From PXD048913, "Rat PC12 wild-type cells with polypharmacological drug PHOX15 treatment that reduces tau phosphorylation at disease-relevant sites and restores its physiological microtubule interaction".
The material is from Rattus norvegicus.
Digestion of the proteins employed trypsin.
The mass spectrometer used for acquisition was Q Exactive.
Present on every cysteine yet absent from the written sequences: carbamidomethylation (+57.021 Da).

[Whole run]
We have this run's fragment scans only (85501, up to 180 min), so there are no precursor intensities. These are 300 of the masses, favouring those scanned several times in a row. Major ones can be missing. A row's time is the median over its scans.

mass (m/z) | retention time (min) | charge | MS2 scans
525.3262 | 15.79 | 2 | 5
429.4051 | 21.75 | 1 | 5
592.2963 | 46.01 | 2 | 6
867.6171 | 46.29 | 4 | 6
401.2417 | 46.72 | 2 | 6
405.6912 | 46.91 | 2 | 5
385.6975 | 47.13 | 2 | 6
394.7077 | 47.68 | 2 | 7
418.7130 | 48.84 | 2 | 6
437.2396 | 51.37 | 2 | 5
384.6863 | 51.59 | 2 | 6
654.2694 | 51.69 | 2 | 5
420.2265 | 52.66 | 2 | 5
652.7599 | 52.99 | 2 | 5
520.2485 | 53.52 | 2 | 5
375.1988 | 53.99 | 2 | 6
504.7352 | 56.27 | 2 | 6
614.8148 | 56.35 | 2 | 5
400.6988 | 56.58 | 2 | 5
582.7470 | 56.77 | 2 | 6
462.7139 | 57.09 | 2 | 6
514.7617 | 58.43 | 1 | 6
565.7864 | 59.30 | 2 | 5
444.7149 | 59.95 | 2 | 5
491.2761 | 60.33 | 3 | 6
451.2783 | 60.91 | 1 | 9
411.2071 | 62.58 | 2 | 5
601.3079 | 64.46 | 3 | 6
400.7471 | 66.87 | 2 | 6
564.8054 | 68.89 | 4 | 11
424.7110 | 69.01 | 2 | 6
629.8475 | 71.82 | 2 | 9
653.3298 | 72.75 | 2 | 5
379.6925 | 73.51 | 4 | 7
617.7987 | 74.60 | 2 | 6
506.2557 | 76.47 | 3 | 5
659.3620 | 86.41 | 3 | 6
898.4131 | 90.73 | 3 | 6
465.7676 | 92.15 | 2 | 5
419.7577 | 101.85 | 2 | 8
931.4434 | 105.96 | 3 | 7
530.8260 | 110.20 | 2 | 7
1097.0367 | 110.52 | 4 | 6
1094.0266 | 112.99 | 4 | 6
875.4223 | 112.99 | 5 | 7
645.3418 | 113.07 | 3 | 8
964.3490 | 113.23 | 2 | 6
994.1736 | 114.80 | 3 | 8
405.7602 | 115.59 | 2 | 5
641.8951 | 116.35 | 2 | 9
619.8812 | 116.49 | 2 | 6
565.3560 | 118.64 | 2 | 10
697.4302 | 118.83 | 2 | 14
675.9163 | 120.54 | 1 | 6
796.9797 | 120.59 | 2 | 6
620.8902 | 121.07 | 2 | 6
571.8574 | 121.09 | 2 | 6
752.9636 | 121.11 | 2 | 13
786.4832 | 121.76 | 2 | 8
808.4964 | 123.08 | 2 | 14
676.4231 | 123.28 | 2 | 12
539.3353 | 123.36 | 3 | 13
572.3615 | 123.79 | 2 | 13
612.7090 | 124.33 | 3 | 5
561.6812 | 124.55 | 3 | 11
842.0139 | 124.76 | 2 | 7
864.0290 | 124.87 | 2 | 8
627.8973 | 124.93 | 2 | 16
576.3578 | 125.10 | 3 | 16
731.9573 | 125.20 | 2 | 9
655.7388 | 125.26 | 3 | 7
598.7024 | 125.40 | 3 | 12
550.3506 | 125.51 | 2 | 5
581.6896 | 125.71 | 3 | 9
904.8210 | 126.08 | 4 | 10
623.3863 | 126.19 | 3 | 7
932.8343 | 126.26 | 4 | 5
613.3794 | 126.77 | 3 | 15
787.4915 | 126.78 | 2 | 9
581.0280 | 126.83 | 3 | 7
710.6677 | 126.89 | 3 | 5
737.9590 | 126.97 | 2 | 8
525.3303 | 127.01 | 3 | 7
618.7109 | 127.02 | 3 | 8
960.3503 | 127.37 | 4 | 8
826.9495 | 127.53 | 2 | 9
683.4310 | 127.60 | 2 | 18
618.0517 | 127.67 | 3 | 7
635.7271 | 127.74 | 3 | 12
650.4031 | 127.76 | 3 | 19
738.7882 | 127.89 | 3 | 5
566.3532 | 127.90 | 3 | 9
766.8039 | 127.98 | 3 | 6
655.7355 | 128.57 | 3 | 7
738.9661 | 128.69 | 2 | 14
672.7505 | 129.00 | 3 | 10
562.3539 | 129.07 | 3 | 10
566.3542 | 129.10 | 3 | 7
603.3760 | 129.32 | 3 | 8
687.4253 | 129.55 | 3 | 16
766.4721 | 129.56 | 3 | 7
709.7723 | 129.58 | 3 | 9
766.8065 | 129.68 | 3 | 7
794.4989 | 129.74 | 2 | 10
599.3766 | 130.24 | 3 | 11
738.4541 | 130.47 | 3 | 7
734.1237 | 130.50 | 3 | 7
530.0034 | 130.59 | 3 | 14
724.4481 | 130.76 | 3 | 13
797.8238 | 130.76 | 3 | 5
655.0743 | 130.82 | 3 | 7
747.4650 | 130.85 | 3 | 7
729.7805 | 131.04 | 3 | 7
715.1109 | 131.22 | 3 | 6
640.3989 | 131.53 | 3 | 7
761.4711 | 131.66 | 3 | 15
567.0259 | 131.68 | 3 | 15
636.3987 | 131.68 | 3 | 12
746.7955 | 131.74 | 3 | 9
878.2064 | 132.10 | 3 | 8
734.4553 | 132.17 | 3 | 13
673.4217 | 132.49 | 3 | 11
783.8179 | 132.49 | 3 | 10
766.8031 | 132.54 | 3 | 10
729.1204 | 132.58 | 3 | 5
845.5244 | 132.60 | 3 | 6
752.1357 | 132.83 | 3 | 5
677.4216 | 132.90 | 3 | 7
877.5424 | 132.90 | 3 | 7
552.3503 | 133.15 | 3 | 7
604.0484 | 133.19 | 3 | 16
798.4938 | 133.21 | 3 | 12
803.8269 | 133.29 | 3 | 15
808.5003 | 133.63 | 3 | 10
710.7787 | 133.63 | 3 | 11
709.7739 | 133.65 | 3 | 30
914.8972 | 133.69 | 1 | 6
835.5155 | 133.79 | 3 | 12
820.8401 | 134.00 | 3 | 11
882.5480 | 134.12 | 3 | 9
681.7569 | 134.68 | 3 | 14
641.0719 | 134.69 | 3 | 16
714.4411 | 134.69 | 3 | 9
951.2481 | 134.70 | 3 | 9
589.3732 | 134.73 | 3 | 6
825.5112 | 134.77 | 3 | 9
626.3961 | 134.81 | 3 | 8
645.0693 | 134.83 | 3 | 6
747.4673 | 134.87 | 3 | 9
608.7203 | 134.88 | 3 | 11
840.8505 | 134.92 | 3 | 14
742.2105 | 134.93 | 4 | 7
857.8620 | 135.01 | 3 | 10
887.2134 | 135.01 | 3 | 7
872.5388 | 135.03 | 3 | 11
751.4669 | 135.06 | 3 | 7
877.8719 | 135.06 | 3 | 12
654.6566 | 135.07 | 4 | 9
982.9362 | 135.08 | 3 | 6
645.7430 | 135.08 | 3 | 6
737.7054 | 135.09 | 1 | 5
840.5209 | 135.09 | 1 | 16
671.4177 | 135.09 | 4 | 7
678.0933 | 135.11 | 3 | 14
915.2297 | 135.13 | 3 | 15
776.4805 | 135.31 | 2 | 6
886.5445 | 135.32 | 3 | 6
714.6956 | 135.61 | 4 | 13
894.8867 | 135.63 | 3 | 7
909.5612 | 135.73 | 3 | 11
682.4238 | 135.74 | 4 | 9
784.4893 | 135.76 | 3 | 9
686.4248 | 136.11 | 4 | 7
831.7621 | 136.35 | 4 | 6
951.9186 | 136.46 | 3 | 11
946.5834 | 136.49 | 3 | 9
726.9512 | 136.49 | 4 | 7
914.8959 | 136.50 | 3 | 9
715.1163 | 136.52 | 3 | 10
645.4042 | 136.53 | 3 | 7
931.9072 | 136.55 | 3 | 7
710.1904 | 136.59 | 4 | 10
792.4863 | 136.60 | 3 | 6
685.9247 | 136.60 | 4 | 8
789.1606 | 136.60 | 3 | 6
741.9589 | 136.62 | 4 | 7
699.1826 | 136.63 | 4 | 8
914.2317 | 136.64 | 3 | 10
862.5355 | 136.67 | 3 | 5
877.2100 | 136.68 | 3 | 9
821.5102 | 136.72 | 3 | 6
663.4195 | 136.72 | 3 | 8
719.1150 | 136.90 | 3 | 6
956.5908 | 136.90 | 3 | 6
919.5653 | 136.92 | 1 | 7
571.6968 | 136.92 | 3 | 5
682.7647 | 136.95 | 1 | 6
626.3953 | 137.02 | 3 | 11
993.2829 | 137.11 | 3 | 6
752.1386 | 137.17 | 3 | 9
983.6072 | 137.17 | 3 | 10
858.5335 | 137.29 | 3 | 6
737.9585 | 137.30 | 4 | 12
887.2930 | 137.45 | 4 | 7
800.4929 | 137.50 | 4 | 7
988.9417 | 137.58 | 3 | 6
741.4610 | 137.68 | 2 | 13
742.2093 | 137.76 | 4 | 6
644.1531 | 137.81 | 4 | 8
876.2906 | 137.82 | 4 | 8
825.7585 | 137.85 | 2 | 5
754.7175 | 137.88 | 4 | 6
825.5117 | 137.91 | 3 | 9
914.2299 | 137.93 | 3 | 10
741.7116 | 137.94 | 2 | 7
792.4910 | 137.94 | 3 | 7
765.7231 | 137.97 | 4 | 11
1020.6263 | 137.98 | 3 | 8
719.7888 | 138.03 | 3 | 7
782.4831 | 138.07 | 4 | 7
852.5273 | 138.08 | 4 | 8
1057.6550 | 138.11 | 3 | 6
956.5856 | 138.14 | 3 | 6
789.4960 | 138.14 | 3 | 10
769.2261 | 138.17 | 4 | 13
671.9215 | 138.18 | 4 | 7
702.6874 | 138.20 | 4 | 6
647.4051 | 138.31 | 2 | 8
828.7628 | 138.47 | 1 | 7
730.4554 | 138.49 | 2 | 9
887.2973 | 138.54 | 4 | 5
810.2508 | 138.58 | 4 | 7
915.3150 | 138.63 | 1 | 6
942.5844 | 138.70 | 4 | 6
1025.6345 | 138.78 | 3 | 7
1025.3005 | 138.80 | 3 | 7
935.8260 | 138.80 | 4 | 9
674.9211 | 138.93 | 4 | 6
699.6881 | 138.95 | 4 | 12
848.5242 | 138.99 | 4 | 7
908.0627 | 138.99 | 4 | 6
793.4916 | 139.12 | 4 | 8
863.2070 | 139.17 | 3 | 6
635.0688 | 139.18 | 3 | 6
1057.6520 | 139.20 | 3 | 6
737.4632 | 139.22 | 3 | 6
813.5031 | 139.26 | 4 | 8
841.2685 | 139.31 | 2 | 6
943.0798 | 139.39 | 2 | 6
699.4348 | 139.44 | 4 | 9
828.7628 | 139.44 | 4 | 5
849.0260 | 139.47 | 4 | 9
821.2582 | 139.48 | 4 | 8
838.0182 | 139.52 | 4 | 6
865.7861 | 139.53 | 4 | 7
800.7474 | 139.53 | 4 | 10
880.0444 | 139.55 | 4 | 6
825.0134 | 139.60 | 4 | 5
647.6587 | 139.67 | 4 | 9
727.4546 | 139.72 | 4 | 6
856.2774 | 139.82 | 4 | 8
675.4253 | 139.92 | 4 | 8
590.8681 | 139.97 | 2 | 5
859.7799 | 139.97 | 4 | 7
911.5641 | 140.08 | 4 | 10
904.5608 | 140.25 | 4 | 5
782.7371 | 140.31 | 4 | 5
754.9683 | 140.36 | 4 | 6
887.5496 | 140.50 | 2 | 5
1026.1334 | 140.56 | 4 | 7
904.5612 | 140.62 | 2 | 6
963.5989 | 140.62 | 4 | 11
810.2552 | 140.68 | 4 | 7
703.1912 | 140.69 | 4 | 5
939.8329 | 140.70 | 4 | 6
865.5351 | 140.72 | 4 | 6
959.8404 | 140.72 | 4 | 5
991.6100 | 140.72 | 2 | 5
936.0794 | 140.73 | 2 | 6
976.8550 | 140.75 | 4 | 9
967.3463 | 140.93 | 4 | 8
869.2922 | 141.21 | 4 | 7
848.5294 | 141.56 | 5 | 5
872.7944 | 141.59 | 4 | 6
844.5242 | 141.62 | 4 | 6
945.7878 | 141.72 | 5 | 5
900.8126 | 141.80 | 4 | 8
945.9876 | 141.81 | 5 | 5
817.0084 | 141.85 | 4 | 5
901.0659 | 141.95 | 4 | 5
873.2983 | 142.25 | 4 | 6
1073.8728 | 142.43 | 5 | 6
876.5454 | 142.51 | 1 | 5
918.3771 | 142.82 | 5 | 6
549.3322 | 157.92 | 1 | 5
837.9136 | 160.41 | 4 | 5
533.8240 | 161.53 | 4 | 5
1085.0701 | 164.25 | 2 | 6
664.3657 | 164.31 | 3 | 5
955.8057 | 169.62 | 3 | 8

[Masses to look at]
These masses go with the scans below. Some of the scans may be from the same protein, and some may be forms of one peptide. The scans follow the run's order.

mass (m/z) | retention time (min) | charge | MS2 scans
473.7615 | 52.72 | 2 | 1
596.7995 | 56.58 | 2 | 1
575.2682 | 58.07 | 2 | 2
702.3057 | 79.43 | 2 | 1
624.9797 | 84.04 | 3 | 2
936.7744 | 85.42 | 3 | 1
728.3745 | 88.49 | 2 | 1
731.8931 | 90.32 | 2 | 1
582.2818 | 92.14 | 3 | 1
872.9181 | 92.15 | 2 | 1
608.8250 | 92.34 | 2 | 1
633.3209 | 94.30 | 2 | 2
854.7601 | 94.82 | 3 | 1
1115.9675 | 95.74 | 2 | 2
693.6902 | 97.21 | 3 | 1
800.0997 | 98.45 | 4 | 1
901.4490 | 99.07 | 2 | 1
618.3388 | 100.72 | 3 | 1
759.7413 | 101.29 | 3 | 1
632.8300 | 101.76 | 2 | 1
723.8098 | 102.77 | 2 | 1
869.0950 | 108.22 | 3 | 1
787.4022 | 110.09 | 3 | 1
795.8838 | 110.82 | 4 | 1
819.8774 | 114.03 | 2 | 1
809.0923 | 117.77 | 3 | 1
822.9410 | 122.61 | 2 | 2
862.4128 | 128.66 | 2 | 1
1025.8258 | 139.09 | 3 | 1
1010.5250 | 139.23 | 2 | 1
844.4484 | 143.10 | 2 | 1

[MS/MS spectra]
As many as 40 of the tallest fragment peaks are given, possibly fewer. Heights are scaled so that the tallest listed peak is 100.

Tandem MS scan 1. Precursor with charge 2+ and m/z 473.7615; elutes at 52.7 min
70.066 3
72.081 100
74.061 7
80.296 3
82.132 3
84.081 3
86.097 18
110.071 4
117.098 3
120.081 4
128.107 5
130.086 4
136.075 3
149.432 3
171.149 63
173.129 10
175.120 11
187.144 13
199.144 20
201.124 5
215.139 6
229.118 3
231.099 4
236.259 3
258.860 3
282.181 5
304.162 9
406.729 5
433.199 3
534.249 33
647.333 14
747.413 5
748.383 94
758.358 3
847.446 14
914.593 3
Interpretation: VVTLTEER
Match confidence: 99%
Other contenders: none in contention
From: Cytochrome c oxidase subunit 4 isoform 2, mitochondrial (Cox4i2, Q91Y94)
What each peak is:
175.120 → y1
304.162 → y2
433.199 → y3
534.249 → y4
647.333 → y5
748.383 → y6
847.446 → y7
199.144 → b2
282.181 → b3-H2O
171.149 → a2
173.129 → int(VT-CO)
187.144 → int(TL-CO)
201.124 → int(VT)
215.139 → int(TL)
231.099 → int(TE)
72.081 → immonium V
74.061 → immonium T
86.097 → immonium L/I

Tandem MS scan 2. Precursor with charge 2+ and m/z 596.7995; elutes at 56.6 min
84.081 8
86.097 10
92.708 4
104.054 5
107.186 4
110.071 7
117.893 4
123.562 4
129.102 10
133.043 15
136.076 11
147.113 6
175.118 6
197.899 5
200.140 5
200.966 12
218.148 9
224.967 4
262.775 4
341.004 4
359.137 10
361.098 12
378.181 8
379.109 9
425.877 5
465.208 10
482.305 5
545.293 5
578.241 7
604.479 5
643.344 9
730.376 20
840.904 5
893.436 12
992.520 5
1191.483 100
Interpretation: EAVYSGVQSPR
Match confidence: 99%
Other contenders: none in contention
From: Zinc finger CCCH-type antiviral protein 1 (Zc3hav1, Q8K3Y6)
What each peak is:
175.118 → y1
643.344 → y6
730.376 → y7
893.436 → y8
136.076 → immonium Y

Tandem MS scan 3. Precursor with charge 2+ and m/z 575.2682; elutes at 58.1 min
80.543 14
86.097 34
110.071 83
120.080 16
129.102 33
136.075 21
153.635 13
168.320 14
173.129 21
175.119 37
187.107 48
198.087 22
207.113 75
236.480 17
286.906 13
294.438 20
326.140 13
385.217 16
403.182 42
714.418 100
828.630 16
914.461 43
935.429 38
Interpretation: unassigned

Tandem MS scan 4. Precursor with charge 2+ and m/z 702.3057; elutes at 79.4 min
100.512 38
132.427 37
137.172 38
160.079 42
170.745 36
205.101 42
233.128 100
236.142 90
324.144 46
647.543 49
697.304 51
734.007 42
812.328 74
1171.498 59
Interpretation: MTPYVDCYAQR
Match confidence: 90%
Other contenders: none in contention
From: Cytochrome c oxidase subunit 4 isoform 2, mitochondrial (Cox4i2, Q91Y94)
What each peak is:
697.304 → y5
812.328 → y6
1171.498 → y9
205.101 → a2

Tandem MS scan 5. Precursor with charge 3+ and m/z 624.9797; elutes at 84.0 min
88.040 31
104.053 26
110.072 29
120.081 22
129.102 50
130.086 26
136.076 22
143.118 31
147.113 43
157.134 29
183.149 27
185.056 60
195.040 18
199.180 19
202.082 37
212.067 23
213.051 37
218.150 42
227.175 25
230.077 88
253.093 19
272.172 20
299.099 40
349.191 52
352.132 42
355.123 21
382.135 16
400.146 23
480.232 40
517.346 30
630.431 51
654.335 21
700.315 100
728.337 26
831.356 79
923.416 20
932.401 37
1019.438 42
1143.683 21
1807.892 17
Interpretation: SNPIQGLSAHWDYEKK
Match confidence: 60%
Other contenders: something unlisted - 40%
From: Cytochrome c oxidase subunit 4 isoform 2, mitochondrial (Cox4i2, Q91Y94), if the peptide is right
What each peak is:
147.113 → y1
202.082 → b2
129.102 → y1-H2O
130.086 → y1-NH3
185.056 → b2-NH3
88.040 → immonium D
110.072 → immonium H
136.076 → immonium Y
Probably mixed in: DNSTMGYMMAK, 2+, precursor 624.76. Ions: y2 218.150, b2 230.077, y3 349.191, y4 480.232, y6 700.315, y7 831.356, y8 932.401, y9 1019.438

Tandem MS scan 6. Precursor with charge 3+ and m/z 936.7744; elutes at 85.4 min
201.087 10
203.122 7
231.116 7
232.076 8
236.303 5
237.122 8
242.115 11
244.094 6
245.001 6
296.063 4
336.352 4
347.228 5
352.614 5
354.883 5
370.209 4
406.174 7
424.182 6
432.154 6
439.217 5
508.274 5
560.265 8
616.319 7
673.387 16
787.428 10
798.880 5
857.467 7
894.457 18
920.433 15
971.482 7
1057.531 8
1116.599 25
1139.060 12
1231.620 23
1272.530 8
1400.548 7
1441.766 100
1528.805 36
Interpretation: EAACTYGNNDALSPIDGSGKNPAASSLK
Match confidence: 90%
Other contenders: none in contention
From: Cordon-bleu WH2 repeat protein-like 1 (Cobll1, A0ABK0LX00)
What each peak is:
347.228 → y3
673.387 → y7
787.428 → y8
1116.599 → y12
1231.620 → y13
616.319 → y13++
1441.766 → y15
1528.805 → y16
201.087 → b2
432.154 → b4
232.076 → int(AC)

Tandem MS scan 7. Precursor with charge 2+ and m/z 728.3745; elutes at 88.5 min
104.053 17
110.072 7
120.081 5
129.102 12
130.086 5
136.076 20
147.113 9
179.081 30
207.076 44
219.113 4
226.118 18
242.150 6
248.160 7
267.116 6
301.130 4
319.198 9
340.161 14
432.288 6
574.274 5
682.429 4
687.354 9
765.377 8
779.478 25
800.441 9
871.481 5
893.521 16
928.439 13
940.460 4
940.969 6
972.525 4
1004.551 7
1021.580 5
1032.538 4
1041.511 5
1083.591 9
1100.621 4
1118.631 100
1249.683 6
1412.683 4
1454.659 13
Interpretation: not identified

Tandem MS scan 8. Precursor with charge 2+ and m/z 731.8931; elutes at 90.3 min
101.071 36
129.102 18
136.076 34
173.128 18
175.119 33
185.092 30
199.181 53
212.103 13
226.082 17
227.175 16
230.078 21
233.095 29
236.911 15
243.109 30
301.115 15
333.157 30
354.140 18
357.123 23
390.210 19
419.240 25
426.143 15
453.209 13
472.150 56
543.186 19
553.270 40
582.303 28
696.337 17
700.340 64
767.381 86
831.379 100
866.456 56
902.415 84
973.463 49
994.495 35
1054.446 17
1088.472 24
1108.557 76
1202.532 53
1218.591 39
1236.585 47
Interpretation: LIQNQVANYPFR
Match confidence: 99%
Other contenders: none in contention
From: Lipase maturation factor 2 (Lmf2, A1L1J9)
What each peak is:
175.119 → y1
419.240 → y3
582.303 → y4
696.337 → y5
767.381 → y6
866.456 → y7
994.495 → y8
1108.557 → y9
227.175 → b2
199.181 → a2
101.071 → immonium Q
136.076 → immonium Y
Probably mixed in: EMNDAAMFYTNR, 2+, precursor 731.81. Ions: y3 390.210, y4 553.270, y5 700.340, y6 831.379, y7 902.415, y10 1202.532

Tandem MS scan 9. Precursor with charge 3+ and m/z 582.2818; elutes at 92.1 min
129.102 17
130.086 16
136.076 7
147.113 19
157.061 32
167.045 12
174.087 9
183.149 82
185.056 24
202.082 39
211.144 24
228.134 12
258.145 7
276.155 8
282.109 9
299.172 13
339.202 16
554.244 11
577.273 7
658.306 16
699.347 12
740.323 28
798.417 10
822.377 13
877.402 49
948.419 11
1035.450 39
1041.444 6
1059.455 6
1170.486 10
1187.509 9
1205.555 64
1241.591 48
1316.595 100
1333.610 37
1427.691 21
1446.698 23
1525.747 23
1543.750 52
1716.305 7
Interpretation: SNPIQGLSAHWDYEK
Match confidence: 99%
Other contenders: none in contention
From: Cytochrome c oxidase subunit 4 isoform 2, mitochondrial (Cox4i2, Q91Y94)
What each peak is:
147.113 → y1
276.155 → y2
554.244 → y4
740.323 → y5
948.419 → y7
1035.450 → y8
1205.555 → y10
1333.610 → y11
1446.698 → y12
1543.750 → y13
202.082 → b2
129.102 → y1-H2O
130.086 → y1-NH3
258.145 → y2-H2O
1316.595 → y11-NH3
658.306 → y11-H2O++
1525.747 → y13-H2O
185.056 → b2-NH3
282.109 → b3-NH3
174.087 → a2
183.149 → int(PI-CO)
211.144 → int(PI)
299.172 → int(IQG)
339.202 → int(PIQ)
136.076 → immonium Y
Probably mixed in: KPVVDCVVSVPSFYTDAERR, 4+, precursor 581.80. Ions: b6 699.347, b7 798.417, y10 1241.591, y12 1427.691

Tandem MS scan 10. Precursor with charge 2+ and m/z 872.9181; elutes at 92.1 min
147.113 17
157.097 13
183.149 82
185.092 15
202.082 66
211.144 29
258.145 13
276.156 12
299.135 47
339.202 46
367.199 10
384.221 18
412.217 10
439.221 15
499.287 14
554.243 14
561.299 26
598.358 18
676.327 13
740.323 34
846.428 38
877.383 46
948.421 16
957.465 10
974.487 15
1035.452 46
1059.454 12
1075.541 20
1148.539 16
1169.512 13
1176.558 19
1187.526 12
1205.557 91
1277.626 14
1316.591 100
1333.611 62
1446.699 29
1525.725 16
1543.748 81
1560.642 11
Same neutral mass as scan 9, in a different charge state and at about the same time. The peaks in common include scan 9's y4, y5, y7, y8, y10, y11, y12 and y13.
Interpretation: SNPIQGLSAHWDYEK
Match confidence: 99%
Other contenders: none in contention
From: Cytochrome c oxidase subunit 4 isoform 2, mitochondrial (Cox4i2, Q91Y94)
What each peak is:
147.113 → y1
276.156 → y2
439.221 → y3
554.243 → y4
740.323 → y5
877.383 → y6
948.421 → y7
1035.452 → y8
1148.539 → y9
1205.557 → y10
1333.611 → y11
1446.699 → y12
1543.748 → y13
202.082 → b2
299.135 → b3
412.217 → b4
258.145 → y2-H2O
1316.591 → y11-NH3
1525.725 → y13-H2O
384.221 → a4
183.149 → int(PI-CO)
211.144 → int(PI)
339.202 → int(PIQ)

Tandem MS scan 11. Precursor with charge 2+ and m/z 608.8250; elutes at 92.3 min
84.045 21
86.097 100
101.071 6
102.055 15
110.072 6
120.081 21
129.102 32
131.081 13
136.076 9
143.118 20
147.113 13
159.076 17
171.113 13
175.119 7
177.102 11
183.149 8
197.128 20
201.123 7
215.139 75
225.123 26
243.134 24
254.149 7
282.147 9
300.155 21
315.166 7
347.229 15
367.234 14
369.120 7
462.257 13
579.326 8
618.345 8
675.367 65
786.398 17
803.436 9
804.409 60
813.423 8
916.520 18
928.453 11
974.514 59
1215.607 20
Interpretation: ELGLEGGVDSLK
Match confidence: 99%
Other contenders: none in contention
From: DnaJ heat shock protein family (Hsp40) member C9 (Dnajc9, A0ABK0KXH0)
What each peak is:
147.113 → y1
347.229 → y3
462.257 → y4
618.345 → y6
675.367 → y7
804.409 → y8
974.514 → y10
243.134 → b2
300.155 → b3
129.102 → y1-H2O
786.398 → y8-H2O
225.123 → b2-H2O
282.147 → b3-H2O
102.055 → a1
215.139 → a2
143.118 → int(LG-CO)
171.113 → int(LG)
201.123 → int(SL)
84.045 → immonium E-H2O
86.097 → immonium L/I

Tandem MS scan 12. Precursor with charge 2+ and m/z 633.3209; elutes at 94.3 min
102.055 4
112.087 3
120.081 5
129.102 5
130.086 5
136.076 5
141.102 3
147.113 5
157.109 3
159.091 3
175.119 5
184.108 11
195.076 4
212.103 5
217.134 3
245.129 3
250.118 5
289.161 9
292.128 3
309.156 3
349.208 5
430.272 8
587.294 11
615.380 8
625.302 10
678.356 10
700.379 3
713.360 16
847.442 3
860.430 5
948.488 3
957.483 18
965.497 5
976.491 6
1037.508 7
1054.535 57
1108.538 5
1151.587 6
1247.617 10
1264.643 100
Interpretation: NPPPFPGEPWK
Match confidence: 99%
Other contenders: none in contention
From: Heat shock protein beta-8 (Hspb8, Q9EPX0)
What each peak is:
147.113 → y1
713.360 → y6
860.430 → y7
957.483 → y8
1054.535 → y9
1151.587 → y10
212.103 → b2
309.156 → b3
129.102 → y1-H2O
130.086 → y1-NH3
1037.508 → y9-NH3
195.076 → b2-NH3
292.128 → b3-NH3
184.108 → a2
625.302 → int(PPFPGE)
102.055 → immonium E
120.081 → immonium F
159.091 → immonium W
Probably mixed in: RAPFDLFENR, 2+, precursor 632.83. Ions: y1 175.119, y2 289.161, b5 587.294, y5 678.356, b6 700.379, b7 847.442, b8 976.491, y9 1108.538

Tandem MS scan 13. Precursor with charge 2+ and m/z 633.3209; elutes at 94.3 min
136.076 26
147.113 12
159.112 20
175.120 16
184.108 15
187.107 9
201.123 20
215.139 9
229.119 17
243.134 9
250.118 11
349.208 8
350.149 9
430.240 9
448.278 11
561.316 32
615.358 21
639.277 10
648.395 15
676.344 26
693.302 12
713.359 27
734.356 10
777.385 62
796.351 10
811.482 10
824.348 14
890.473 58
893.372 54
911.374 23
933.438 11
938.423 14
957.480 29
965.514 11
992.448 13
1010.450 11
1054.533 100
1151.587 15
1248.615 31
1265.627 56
Same precursor as scan 12 and at about the same time. Shared peaks include that scan's y1, y6, y8, y9 and y10.
Interpretation: NPPPFPGEPWK
Match confidence: 99%
Other contenders: none in contention
From: Heat shock protein beta-8 (Hspb8, Q9EPX0)
What each peak is:
147.113 → y1
430.240 → y3
713.359 → y6
957.480 → y8
1054.533 → y9
1151.587 → y10
933.438 → b9
184.108 → a2
1265.627 → parent
Probably mixed in: SVEHADGQSVLTDSLWR, 3+, precursor 633.98. Ions: y1 175.120, b2 187.107, y4 561.316, y5 676.344, y6 777.385, b8 824.348, y7 890.473, b10 1010.450

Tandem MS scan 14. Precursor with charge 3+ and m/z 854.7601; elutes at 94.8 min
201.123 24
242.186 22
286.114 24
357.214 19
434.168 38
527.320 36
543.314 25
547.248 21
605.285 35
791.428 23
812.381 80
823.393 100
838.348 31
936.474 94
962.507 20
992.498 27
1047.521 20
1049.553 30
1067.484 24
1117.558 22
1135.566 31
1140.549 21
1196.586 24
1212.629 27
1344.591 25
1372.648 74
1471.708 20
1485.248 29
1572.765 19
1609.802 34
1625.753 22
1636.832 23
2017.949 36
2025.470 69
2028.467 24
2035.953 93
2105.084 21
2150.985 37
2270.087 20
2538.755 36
Interpretation: AVLKDPNDHTVCYLLFANQSEK
Match confidence: 99%
Other contenders: none in contention
From: NADH-cytochrome b5 reductase 3 (Cyb5r3, P20070)
What each peak is:
605.285 → y5
823.393 → y7
936.474 → y8
1049.553 → y9
1212.629 → y10
1372.648 → y11
1471.708 → y12
1572.765 → y13
2035.953 → y17
2150.985 → y18
1196.586 → y20++
527.320 → b5
2017.949 → y17-H2O
1067.484 → y18-NH3++
2270.087 → b20-NH3
1135.566 → b20-NH3++
201.123 → int(TV)
242.186 → int(LK)
357.214 → int(LKD)

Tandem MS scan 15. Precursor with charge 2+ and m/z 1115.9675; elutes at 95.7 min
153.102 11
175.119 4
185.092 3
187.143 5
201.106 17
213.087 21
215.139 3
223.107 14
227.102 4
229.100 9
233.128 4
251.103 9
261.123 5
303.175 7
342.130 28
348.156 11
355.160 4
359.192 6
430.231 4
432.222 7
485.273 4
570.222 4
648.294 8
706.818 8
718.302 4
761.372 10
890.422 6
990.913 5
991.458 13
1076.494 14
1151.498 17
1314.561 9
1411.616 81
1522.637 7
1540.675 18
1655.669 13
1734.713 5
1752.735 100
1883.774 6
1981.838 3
Interpretation: SYPMPDEPYCTELSEEQR
Match confidence: 99%
Other contenders: none in contention
From: Cytochrome c oxidase subunit 4 isoform 2, mitochondrial (Cox4i2, Q91Y94)
What each peak is:
175.119 → y1
303.175 → y2
432.222 → y3
648.294 → y5
761.372 → y6
890.422 → y7
991.458 → y8
1151.498 → y9
1314.561 → y10
1411.616 → y11
1540.675 → y12
1655.669 → y13
1752.735 → y14
1883.774 → y15
990.913 → y16++
251.103 → b2
348.156 → b3
1522.637 → y12-H2O
1734.713 → y14-H2O
223.107 → a2
185.092 → int(PD-CO)
201.106 → int(PM-CO)
213.087 → int(PD)
227.102 → int(EP)
229.100 → int(PM)
233.128 → int(YP-CO)
261.123 → int(YP)
342.130 → int(PDE)
570.222 → int(PMPDE)
Probably mixed in: TLAQAMLNNAQPEQYEAPDK, 2+, precursor 1116.54. Ions: b2 215.139, y3 359.192, y4 430.231, b5 485.273, y9 1076.494

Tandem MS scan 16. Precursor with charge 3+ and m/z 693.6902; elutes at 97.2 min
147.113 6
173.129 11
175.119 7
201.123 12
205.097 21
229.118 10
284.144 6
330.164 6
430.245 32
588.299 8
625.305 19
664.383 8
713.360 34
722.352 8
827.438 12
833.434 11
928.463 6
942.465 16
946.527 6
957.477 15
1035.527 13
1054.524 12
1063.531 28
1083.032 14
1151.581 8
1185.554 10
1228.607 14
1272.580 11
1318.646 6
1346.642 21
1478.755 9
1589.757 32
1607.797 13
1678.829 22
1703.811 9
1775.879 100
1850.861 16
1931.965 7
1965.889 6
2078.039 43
Against scan 12, this peptide measures about 813.42 Da heavier. The peaks in common include that scan's y1, y6, y8, y9 and y10.
Interpretation: FGVPAEGRNPPPFPGEPWK
Match confidence: 90%
Other contenders: none in contention
From: Heat shock protein beta-8 (Hspb8, Q9EPX0)
What each peak is:
147.113 → y1
430.245 → y3
713.360 → y6
957.477 → y8
1054.524 → y9
1151.581 → y10
1478.755 → y13
1607.797 → y14
1678.829 → y15
1775.879 → y16
1931.965 → y18
205.097 → b2
928.463 → b9
1589.757 → y14-H2O
625.305 → int(PAEGRN)
Probably mixed in: LSDQDYTQFIR, 2+, precursor 693.34. Ions: y1 175.119, b2 201.123, y6 827.438, y7 942.465, y9 1185.554, y10 1272.580

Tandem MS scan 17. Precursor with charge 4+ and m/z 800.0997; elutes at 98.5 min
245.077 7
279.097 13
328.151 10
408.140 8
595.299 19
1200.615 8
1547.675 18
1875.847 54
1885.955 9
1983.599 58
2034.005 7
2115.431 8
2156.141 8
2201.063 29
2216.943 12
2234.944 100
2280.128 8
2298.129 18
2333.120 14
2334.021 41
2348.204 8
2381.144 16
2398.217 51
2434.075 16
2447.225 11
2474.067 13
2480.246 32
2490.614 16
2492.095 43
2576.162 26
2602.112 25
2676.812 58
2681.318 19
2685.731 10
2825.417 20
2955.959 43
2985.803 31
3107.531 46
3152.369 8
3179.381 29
Interpretation: AVYDEQGTVDEDSAGLHQDRDWDAYWR
Match confidence: 60%
Other contenders: something unlisted - 40%
From: DnaJ heat shock protein family (Hsp40) member C9 (Dnajc9, A0ABK0KXH0), if the peptide is right
What each peak is:
595.299 → y4
1547.675 → y11
1875.847 → y15
2234.944 → y18
2334.021 → y19
2492.095 → y21
2216.943 → y18-H2O
2474.067 → y21-H2O
2602.112 → y22-H2O
408.140 → int(YDE)

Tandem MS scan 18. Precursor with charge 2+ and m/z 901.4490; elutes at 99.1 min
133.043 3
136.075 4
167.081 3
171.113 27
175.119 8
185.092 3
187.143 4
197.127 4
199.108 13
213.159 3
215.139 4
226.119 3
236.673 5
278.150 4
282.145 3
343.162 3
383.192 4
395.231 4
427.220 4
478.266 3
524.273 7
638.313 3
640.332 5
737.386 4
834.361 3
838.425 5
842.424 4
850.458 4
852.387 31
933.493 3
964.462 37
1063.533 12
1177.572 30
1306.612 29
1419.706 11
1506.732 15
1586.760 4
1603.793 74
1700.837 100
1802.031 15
Interpretation: TPPSLENVLPQCYQR
Match confidence: 99%
Other contenders: none in contention
From: Zinc transporter 7 (Slc30a7, Q5BJM8)
What each peak is:
175.119 → y1
964.462 → y7
1063.533 → y8
1177.572 → y9
1306.612 → y10
1419.706 → y11
1506.732 → y12
1603.793 → y13
1700.837 → y14
199.108 → b2
383.192 → b4
838.425 → b8
834.361 → y6-NH3
1586.760 → y13-NH3
842.424 → y14-NH3++
278.150 → b3-H2O
478.266 → b5-H2O
933.493 → b9-H2O
171.113 → a2
167.081 → int(PS-H2O)
185.092 → int(PS)
213.159 → int(VL)
226.119 → int(PQ)
282.145 → int(PPS)
343.162 → int(ENV)
395.231 → int(PPSL)
427.220 → int(PSLE)
524.273 → int(PPSLE)
638.313 → int(PPSLEN)
640.332 → int(PSLENV)
133.043 → immonium C(cam)
136.075 → immonium Y

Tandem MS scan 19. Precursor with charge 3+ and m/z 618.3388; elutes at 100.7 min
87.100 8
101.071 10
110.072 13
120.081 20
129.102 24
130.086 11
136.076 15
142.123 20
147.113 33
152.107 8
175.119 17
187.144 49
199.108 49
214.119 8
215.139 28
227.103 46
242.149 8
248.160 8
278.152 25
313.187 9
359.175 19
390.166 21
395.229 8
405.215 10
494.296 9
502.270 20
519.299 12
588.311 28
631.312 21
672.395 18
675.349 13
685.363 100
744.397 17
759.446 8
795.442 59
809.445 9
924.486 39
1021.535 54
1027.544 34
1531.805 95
Interpretation: VGINYQPPTVVPGGDLAR
Match confidence: 60%
Other contenders: something unlisted - 40%
From: Tubulin alpha-1C chain (Tuba1c, Q6AYZ1), if the peptide is right
What each peak is:
175.119 → y1
588.311 → y6
685.363 → y7
675.349 → b6
129.102 → a2
101.071 → immonium Q
136.076 → immonium Y

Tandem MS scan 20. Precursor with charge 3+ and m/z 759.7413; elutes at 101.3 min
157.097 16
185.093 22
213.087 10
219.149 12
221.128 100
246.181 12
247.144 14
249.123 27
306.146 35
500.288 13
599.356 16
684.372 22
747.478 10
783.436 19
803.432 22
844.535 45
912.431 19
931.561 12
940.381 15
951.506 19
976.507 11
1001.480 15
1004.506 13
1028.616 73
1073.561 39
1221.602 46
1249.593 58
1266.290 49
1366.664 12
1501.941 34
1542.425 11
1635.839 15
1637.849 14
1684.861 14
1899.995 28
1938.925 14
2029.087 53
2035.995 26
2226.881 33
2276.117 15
Interpretation: TFGAPRPYNSSAPSPFALAVVK
Match confidence: 90%
Other contenders: none in contention
From: Cordon-bleu WH2 repeat protein-like 1 (Cobll1, A0ABK0LX00)
What each peak is:
246.181 → y2
747.478 → y7
844.535 → y8
931.561 → y9
1028.616 → y10
2029.087 → y20
249.123 → b2
306.146 → b3
1004.506 → b9
1249.593 → b12
221.128 → a2
976.507 → a9
1221.602 → a12
157.097 → int(PS-CO)
185.093 → int(PS)
500.288 → int(PFALA)
599.356 → int(PFALAV)

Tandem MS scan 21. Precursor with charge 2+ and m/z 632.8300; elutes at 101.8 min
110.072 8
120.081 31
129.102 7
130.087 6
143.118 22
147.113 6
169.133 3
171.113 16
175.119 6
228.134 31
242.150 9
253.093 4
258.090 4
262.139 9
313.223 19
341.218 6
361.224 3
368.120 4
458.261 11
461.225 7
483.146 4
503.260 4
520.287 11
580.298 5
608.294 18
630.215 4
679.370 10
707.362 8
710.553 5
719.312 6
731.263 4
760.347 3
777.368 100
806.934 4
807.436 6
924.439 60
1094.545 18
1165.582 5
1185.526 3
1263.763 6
Interpretation: VAGIFPCPTFR
Match confidence: 99%
Other contenders: none in contention
From: CLPTM1 regulator of GABA type A receptor forward trafficking (Clptm1, A6J8Q9)
What each peak is:
175.119 → y1
520.287 → y4
777.368 → y6
924.439 → y7
1094.545 → y9
1165.582 → y10
171.113 → b2
228.134 → b3
341.218 → b4
503.260 → y4-NH3
760.347 → y6-NH3
143.118 → a2
313.223 → a4
242.150 → int(AGI)
258.090 → int(PC)
120.081 → immonium F

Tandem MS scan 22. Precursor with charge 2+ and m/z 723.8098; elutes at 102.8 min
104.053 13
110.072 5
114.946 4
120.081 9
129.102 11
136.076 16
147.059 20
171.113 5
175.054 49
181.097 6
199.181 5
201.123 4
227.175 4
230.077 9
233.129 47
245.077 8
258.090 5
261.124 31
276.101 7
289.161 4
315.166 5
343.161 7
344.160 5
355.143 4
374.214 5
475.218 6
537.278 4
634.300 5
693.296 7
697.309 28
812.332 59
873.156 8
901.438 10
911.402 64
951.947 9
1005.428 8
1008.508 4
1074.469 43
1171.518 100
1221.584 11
Compared with scan 4, the neutral mass is about 43.01 Da heavier. Shared peaks include scan 4's y5, y6 and y9.
Interpretation: [Carbamyl]-MTPYVDCYAQR
Match confidence: 90%
Other contenders: none in contention
From: Cytochrome c oxidase subunit 4 isoform 2, mitochondrial (Cox4i2, Q91Y94)
What each peak is:
374.214 → y3
537.278 → y4
697.309 → y5
812.332 → y6
911.402 → y7
1074.469 → y8
1171.518 → y9
175.054 → b1
276.101 → b2
258.090 → b2-H2O
355.143 → b3-H2O
147.059 → a1
233.129 → int(PY-CO)
261.124 → int(PY)
475.218 → int(PYVD)
104.053 → immonium M
136.076 → immonium Y

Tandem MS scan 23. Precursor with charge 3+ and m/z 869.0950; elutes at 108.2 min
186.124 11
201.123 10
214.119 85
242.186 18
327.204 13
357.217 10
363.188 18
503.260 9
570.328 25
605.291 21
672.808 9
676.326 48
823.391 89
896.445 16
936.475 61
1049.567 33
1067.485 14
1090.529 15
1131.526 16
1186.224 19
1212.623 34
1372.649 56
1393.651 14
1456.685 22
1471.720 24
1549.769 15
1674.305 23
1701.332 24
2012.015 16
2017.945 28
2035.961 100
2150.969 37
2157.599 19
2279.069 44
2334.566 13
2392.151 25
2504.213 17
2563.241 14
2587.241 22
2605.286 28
Relative to scan 14, this peptide measures about 43.00 Da heavier. Recurring here: that scan's y7, y8, y9, y10, y11, y12, y17 and y18. Moved by the same mass: that scan's b5 to 570.328.
Interpretation: [Carbamyl]-AVLKDPNDHTVCYLLFANQSEK
Match confidence: 90%
Other contenders: none in contention
From: NADH-cytochrome b5 reductase 3 (Cyb5r3, P20070)
What each peak is:
363.188 → y3
605.291 → y5
676.326 → y6
823.391 → y7
936.475 → y8
1049.567 → y9
1212.623 → y10
1372.649 → y11
1471.720 → y12
2035.961 → y17
2150.969 → y18
2279.069 → y19
2392.151 → y20
214.119 → b2
327.204 → b3
570.328 → b5
896.445 → b8
1393.651 → b12
2017.945 → y17-H2O
1067.485 → y18-NH3++
1131.526 → y19-NH3++
186.124 → a2
201.123 → int(TV)
242.186 → int(LK)

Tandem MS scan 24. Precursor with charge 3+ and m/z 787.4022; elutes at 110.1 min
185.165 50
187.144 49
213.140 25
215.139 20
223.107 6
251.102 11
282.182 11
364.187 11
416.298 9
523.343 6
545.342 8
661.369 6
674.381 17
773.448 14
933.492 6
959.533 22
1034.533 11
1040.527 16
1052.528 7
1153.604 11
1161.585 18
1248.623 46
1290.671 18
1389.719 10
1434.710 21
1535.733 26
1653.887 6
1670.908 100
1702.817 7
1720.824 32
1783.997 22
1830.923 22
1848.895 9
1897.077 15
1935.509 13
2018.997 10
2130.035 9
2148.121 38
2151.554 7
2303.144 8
Interpretation: LVEGLQGQTWSSDWVEELRK
Match confidence: 99%
Other contenders: none in contention
From: 2-hydroxyacyl-CoA lyase 2 (Ilvbl, A6K931)
What each peak is:
416.298 → y3
545.342 → y4
674.381 → y5
773.448 → y6
959.533 → y7
1161.585 → y9
1248.623 → y10
1434.710 → y11
1535.733 → y12
1720.824 → y14
1848.895 → y15
2018.997 → y17
1702.817 → y14-H2O
2130.035 → y18-H2O
185.165 → a2
Probably mixed in: TLSYLLPAIVHINHQPFLER, 3+, precursor 787.77. Ions: b2 215.139, y5 661.369, y8 1040.527, y9 1153.604, y10 1290.671, y14 1670.908, y15 1783.997, y16 1897.077

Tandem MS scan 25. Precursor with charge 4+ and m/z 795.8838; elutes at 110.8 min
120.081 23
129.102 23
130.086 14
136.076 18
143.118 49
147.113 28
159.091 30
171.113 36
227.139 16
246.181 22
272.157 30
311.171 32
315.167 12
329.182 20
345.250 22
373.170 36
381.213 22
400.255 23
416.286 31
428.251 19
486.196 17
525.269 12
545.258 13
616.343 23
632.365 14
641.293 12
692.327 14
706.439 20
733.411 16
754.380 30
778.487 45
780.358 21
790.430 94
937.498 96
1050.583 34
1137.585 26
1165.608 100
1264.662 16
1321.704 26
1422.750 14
Interpretation: no reliable match

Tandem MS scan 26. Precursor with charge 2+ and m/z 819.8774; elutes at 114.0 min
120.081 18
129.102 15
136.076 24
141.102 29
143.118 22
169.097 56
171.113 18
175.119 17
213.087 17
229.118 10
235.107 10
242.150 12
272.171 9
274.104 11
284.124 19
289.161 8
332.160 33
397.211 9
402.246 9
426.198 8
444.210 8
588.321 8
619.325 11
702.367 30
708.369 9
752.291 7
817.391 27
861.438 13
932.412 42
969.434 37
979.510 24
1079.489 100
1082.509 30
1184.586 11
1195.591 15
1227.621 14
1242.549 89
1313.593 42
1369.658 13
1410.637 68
Interpretation: IDPAYFDDNWLNR
Match confidence: 99%
Other contenders: none in contention
From: Protein Hook homolog 3 (Hook3, A0A8I5ZWS4)
What each peak is:
175.119 → y1
289.161 → y2
402.246 → y3
588.321 → y4
702.367 → y5
817.391 → y6
932.412 → y7
1079.489 → y8
1242.549 → y9
1313.593 → y10
1410.637 → y11
229.118 → b2
397.211 → b4
141.102 → int(PA-CO)
169.097 → int(PA)
213.087 → int(DP)
235.107 → int(AY)
284.124 → int(DPA)
332.160 → int(PAY)
120.081 → immonium F
136.076 → immonium Y

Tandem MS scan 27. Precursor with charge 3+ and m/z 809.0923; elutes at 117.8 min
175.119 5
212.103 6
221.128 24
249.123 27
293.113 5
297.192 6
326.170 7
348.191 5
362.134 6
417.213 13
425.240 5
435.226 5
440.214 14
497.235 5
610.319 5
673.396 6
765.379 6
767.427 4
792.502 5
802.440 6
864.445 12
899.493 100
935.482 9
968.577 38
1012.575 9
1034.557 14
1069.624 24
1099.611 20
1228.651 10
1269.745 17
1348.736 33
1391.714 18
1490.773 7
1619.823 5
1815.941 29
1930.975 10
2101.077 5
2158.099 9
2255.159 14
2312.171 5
Interpretation: LGGLPGPGPMANPRAGGLLGASPDPR
Match confidence: 35%
Other contenders: TECALLGFLLDLKRDYQDVR - 20%; something unlisted - 45%
Different peptides fit this precursor.
From: Decreased expression in renal and prostate cancer protein (Derpc, B2RYL1), if the peptide is right
What each peak is for the first candidate:
175.119 → y1
1930.975 → y20
2255.159 → y24
2312.171 → y25
1815.941 → y19-H2O

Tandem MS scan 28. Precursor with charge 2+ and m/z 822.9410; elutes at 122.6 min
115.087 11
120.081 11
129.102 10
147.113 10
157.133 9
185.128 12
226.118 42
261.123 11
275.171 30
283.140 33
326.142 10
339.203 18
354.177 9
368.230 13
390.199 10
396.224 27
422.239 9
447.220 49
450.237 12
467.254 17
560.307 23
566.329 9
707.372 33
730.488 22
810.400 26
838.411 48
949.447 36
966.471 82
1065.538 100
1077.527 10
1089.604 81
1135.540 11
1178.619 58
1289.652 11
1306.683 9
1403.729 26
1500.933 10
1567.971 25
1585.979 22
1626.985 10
Interpretation: LAGPQLVQMFIGDGAK
Match confidence: 99%
Other contenders: none in contention
From: 26S proteasome regulatory subunit 6A (Psmc3, Q63569)
What each peak is:
147.113 → y1
275.171 → y3
390.199 → y4
447.220 → y5
560.307 → y6
707.372 → y7
838.411 → y8
966.471 → y9
1065.538 → y10
1178.619 → y11
1306.683 → y12
1403.729 → y13
185.128 → b2
339.203 → b4
129.102 → y1-H2O
949.447 → y9-NH3
1289.652 → y12-NH3
450.237 → b5-NH3
157.133 → a2
226.118 → int(PQ)
283.140 → int(GPQ)
354.177 → int(AGPQ)
396.224 → int(GPQL)
566.329 → int(PQLVQ)
120.081 → immonium F

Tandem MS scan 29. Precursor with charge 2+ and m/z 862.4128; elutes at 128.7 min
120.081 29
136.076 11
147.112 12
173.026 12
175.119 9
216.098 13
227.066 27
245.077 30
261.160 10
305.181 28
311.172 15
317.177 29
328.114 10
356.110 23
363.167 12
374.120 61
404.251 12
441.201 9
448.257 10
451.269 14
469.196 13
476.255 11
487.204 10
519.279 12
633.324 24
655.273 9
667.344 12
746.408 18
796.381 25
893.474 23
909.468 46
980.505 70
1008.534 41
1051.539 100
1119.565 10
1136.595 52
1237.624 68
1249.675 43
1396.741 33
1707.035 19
Interpretation: EDELWASFLNDVGTK
Match confidence: 99%
Other contenders: none in contention
From: Craniofacial development protein 1 (Cfdp1, Q75UQ2)
What each peak is:
147.112 → y1
305.181 → y3
404.251 → y4
519.279 → y5
633.324 → y6
746.408 → y7
893.474 → y8
980.505 → y9
1051.539 → y10
1237.624 → y11
245.077 → b2
374.120 → b3
487.204 → b4
667.344 → y12-NH3++
227.066 → b2-H2O
356.110 → b3-H2O
469.196 → b4-H2O
655.273 → b5-H2O
261.160 → int(FL)
120.081 → immonium F

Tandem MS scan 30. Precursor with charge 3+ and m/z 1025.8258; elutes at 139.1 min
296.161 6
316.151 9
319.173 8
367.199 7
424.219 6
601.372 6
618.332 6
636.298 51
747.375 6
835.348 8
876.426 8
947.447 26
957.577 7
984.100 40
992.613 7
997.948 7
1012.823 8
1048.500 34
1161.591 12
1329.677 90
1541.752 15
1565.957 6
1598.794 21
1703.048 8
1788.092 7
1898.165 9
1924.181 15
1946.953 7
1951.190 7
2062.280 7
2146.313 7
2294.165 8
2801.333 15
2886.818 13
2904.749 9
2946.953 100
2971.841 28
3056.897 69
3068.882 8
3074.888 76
Interpretation: SDLFQEDLYPPTAGPDPALTAEEWLSGR
Match confidence: 90%
Other contenders: none in contention
From: Coronin-1A (Coro1a, Q91ZN1)
What each peak is:
319.173 → y3
618.332 → y5
747.375 → y6
876.426 → y7
947.447 → y8
1048.500 → y9
1161.591 → y10
1329.677 → y12
1541.752 → y14
1598.794 → y15
316.151 → b3
835.348 → b7
1946.953 → y19-H2O
296.161 → int(PPT)
367.199 → int(PPTA)
424.219 → int(PPTAG)

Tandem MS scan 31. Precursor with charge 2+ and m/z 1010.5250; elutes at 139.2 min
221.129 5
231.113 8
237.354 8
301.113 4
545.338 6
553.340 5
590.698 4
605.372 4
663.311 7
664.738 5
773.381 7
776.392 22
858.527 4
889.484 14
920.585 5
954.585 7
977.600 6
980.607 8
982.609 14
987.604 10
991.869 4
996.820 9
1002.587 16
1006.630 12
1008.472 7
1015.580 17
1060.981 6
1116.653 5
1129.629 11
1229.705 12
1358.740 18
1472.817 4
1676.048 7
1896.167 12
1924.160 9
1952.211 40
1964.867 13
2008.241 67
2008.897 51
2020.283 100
Interpretation: FTANDLENLLLLNDTWK
Match confidence: 90%
Other contenders: none in contention
From: Zinc finger CCCH-type antiviral protein 1 (Zc3hav1, Q8K3Y6)
What each peak is:
663.311 → y5
776.392 → y6
889.484 → y7
1002.587 → y8
1229.705 → y10
1358.740 → y11
231.113 → b2-H2O
221.129 → a2

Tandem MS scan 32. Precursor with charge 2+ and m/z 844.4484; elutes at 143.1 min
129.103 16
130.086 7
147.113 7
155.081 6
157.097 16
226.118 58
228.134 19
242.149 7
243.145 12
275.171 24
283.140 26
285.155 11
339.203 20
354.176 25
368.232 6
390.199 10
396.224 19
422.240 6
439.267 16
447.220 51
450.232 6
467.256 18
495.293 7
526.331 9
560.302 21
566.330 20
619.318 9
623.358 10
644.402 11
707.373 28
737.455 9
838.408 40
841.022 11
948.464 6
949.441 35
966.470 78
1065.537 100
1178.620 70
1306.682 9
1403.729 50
Compared with scan 28, the neutral mass is about 43.01 Da heavier. Shared peaks include scan 28's y6, y7, y8, y9, y10, y11, y12 and y13.
Interpretation: [Carbamyl]-LAGPQLVQMFIGDGAK
Match confidence: 85%
Other contenders: something unlisted - 15%
From: 26S proteasome regulatory subunit 6A (Psmc3, Q63569)
What each peak is:
147.113 → y1
275.171 → y3
390.199 → y4
447.220 → y5
560.302 → y6
707.373 → y7
838.408 → y8
966.470 → y9
1065.537 → y10
1178.620 → y11
1306.682 → y12
1403.729 → y13
157.097 → b1
228.134 → b2
285.155 → b3
623.358 → b6
130.086 → y1-NH3
948.464 → y9-H2O
949.441 → y9-NH3
129.103 → a1
155.081 → int(GP)
226.118 → int(PQ)
242.149 → int(QL)
283.140 → int(GPQ)
339.203 → int(PQL)
354.176 → int(AGPQ)
396.224 → int(GPQL)
566.330 → int(PQLVQ)

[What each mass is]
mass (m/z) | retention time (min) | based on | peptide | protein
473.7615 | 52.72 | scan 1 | VVTLTEER | Cox4i2
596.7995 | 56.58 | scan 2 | EAVYSGVQSPR | Zc3hav1
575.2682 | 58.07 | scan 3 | unassigned | -
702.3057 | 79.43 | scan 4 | MTPYVDCYAQR | Cox4i2
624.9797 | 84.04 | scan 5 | SNPIQGLSAHWDYEKK (uncertain) | Cox4i2, if the peptide is right
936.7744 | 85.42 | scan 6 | EAACTYGNNDALSPIDGSGKNPAASSLK | Cobll1
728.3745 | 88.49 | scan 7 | unassigned | -
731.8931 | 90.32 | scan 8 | LIQNQVANYPFR | Lmf2
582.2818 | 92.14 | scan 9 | SNPIQGLSAHWDYEK | Cox4i2
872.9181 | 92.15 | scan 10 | SNPIQGLSAHWDYEK | Cox4i2
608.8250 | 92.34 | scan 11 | ELGLEGGVDSLK | Dnajc9
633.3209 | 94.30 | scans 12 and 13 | NPPPFPGEPWK | Hspb8
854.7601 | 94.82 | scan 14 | AVLKDPNDHTVCYLLFANQSEK | Cyb5r3
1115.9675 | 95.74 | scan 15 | SYPMPDEPYCTELSEEQR | Cox4i2
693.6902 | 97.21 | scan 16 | FGVPAEGRNPPPFPGEPWK | Hspb8
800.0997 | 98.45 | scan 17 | AVYDEQGTVDEDSAGLHQDRDWDAYWR (uncertain) | Dnajc9, if the peptide is right
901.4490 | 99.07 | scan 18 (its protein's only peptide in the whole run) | TPPSLENVLPQCYQR | Slc30a7 (rests on one peptide)
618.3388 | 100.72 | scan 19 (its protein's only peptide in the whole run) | VGINYQPPTVVPGGDLAR (uncertain) | Tuba1c, if the peptide is right (rests on one peptide)
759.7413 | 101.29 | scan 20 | TFGAPRPYNSSAPSPFALAVVK | Cobll1
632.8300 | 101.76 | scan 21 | VAGIFPCPTFR | Clptm1
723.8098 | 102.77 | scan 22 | [Carbamyl]-MTPYVDCYAQR | Cox4i2
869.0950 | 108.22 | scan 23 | [Carbamyl]-AVLKDPNDHTVCYLLFANQSEK | Cyb5r3
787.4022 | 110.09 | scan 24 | LVEGLQGQTWSSDWVEELRK | Ilvbl
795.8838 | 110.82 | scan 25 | unassigned | -
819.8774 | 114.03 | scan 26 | IDPAYFDDNWLNR | Hook3
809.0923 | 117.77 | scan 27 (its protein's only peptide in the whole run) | LGGLPGPGPMANPRAGGLLGASPDPR (only a guess) | Derpc, if the peptide is right (rests on one peptide)
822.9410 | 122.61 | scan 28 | LAGPQLVQMFIGDGAK | Psmc3
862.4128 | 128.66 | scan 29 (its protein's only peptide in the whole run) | EDELWASFLNDVGTK | Cfdp1 (rests on one peptide)
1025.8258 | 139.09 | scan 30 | SDLFQEDLYPPTAGPDPALTAEEWLSGR | Coro1a
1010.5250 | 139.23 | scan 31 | FTANDLENLLLLNDTWK | Zc3hav1
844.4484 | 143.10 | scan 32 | [Carbamyl]-LAGPQLVQMFIGDGAK | Psmc3

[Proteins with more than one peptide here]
- Scans 1, 4, 9, 10, 15 and 22: 4 peptides of Cytochrome c oxidase subunit 4 isoform 2, mitochondrial (Cox4i2, Q91Y94). These scans cover residues 35-63, 133-140 and 153-167 of its 172 residues. Scan 5 may belong here too.
- Scans 2 and 31: 2 peptides of Zinc finger CCCH-type antiviral protein 1 (Zc3hav1, Q8K3Y6). These scans cover residues 407-423 and 498-508 of its 776 residues.
- Scans 6 and 20: 2 peptides of Cordon-bleu WH2 repeat protein-like 1 (Cobll1, A0ABK0LX00). These scans cover residues 746-773 and 1154-1175 of its 1310 residues.
- Scans 12, 13 and 16: 2 peptides of Heat shock protein beta-8 (Hspb8, Q9EPX0). These scans cover residues 79-97 of its 196 residues.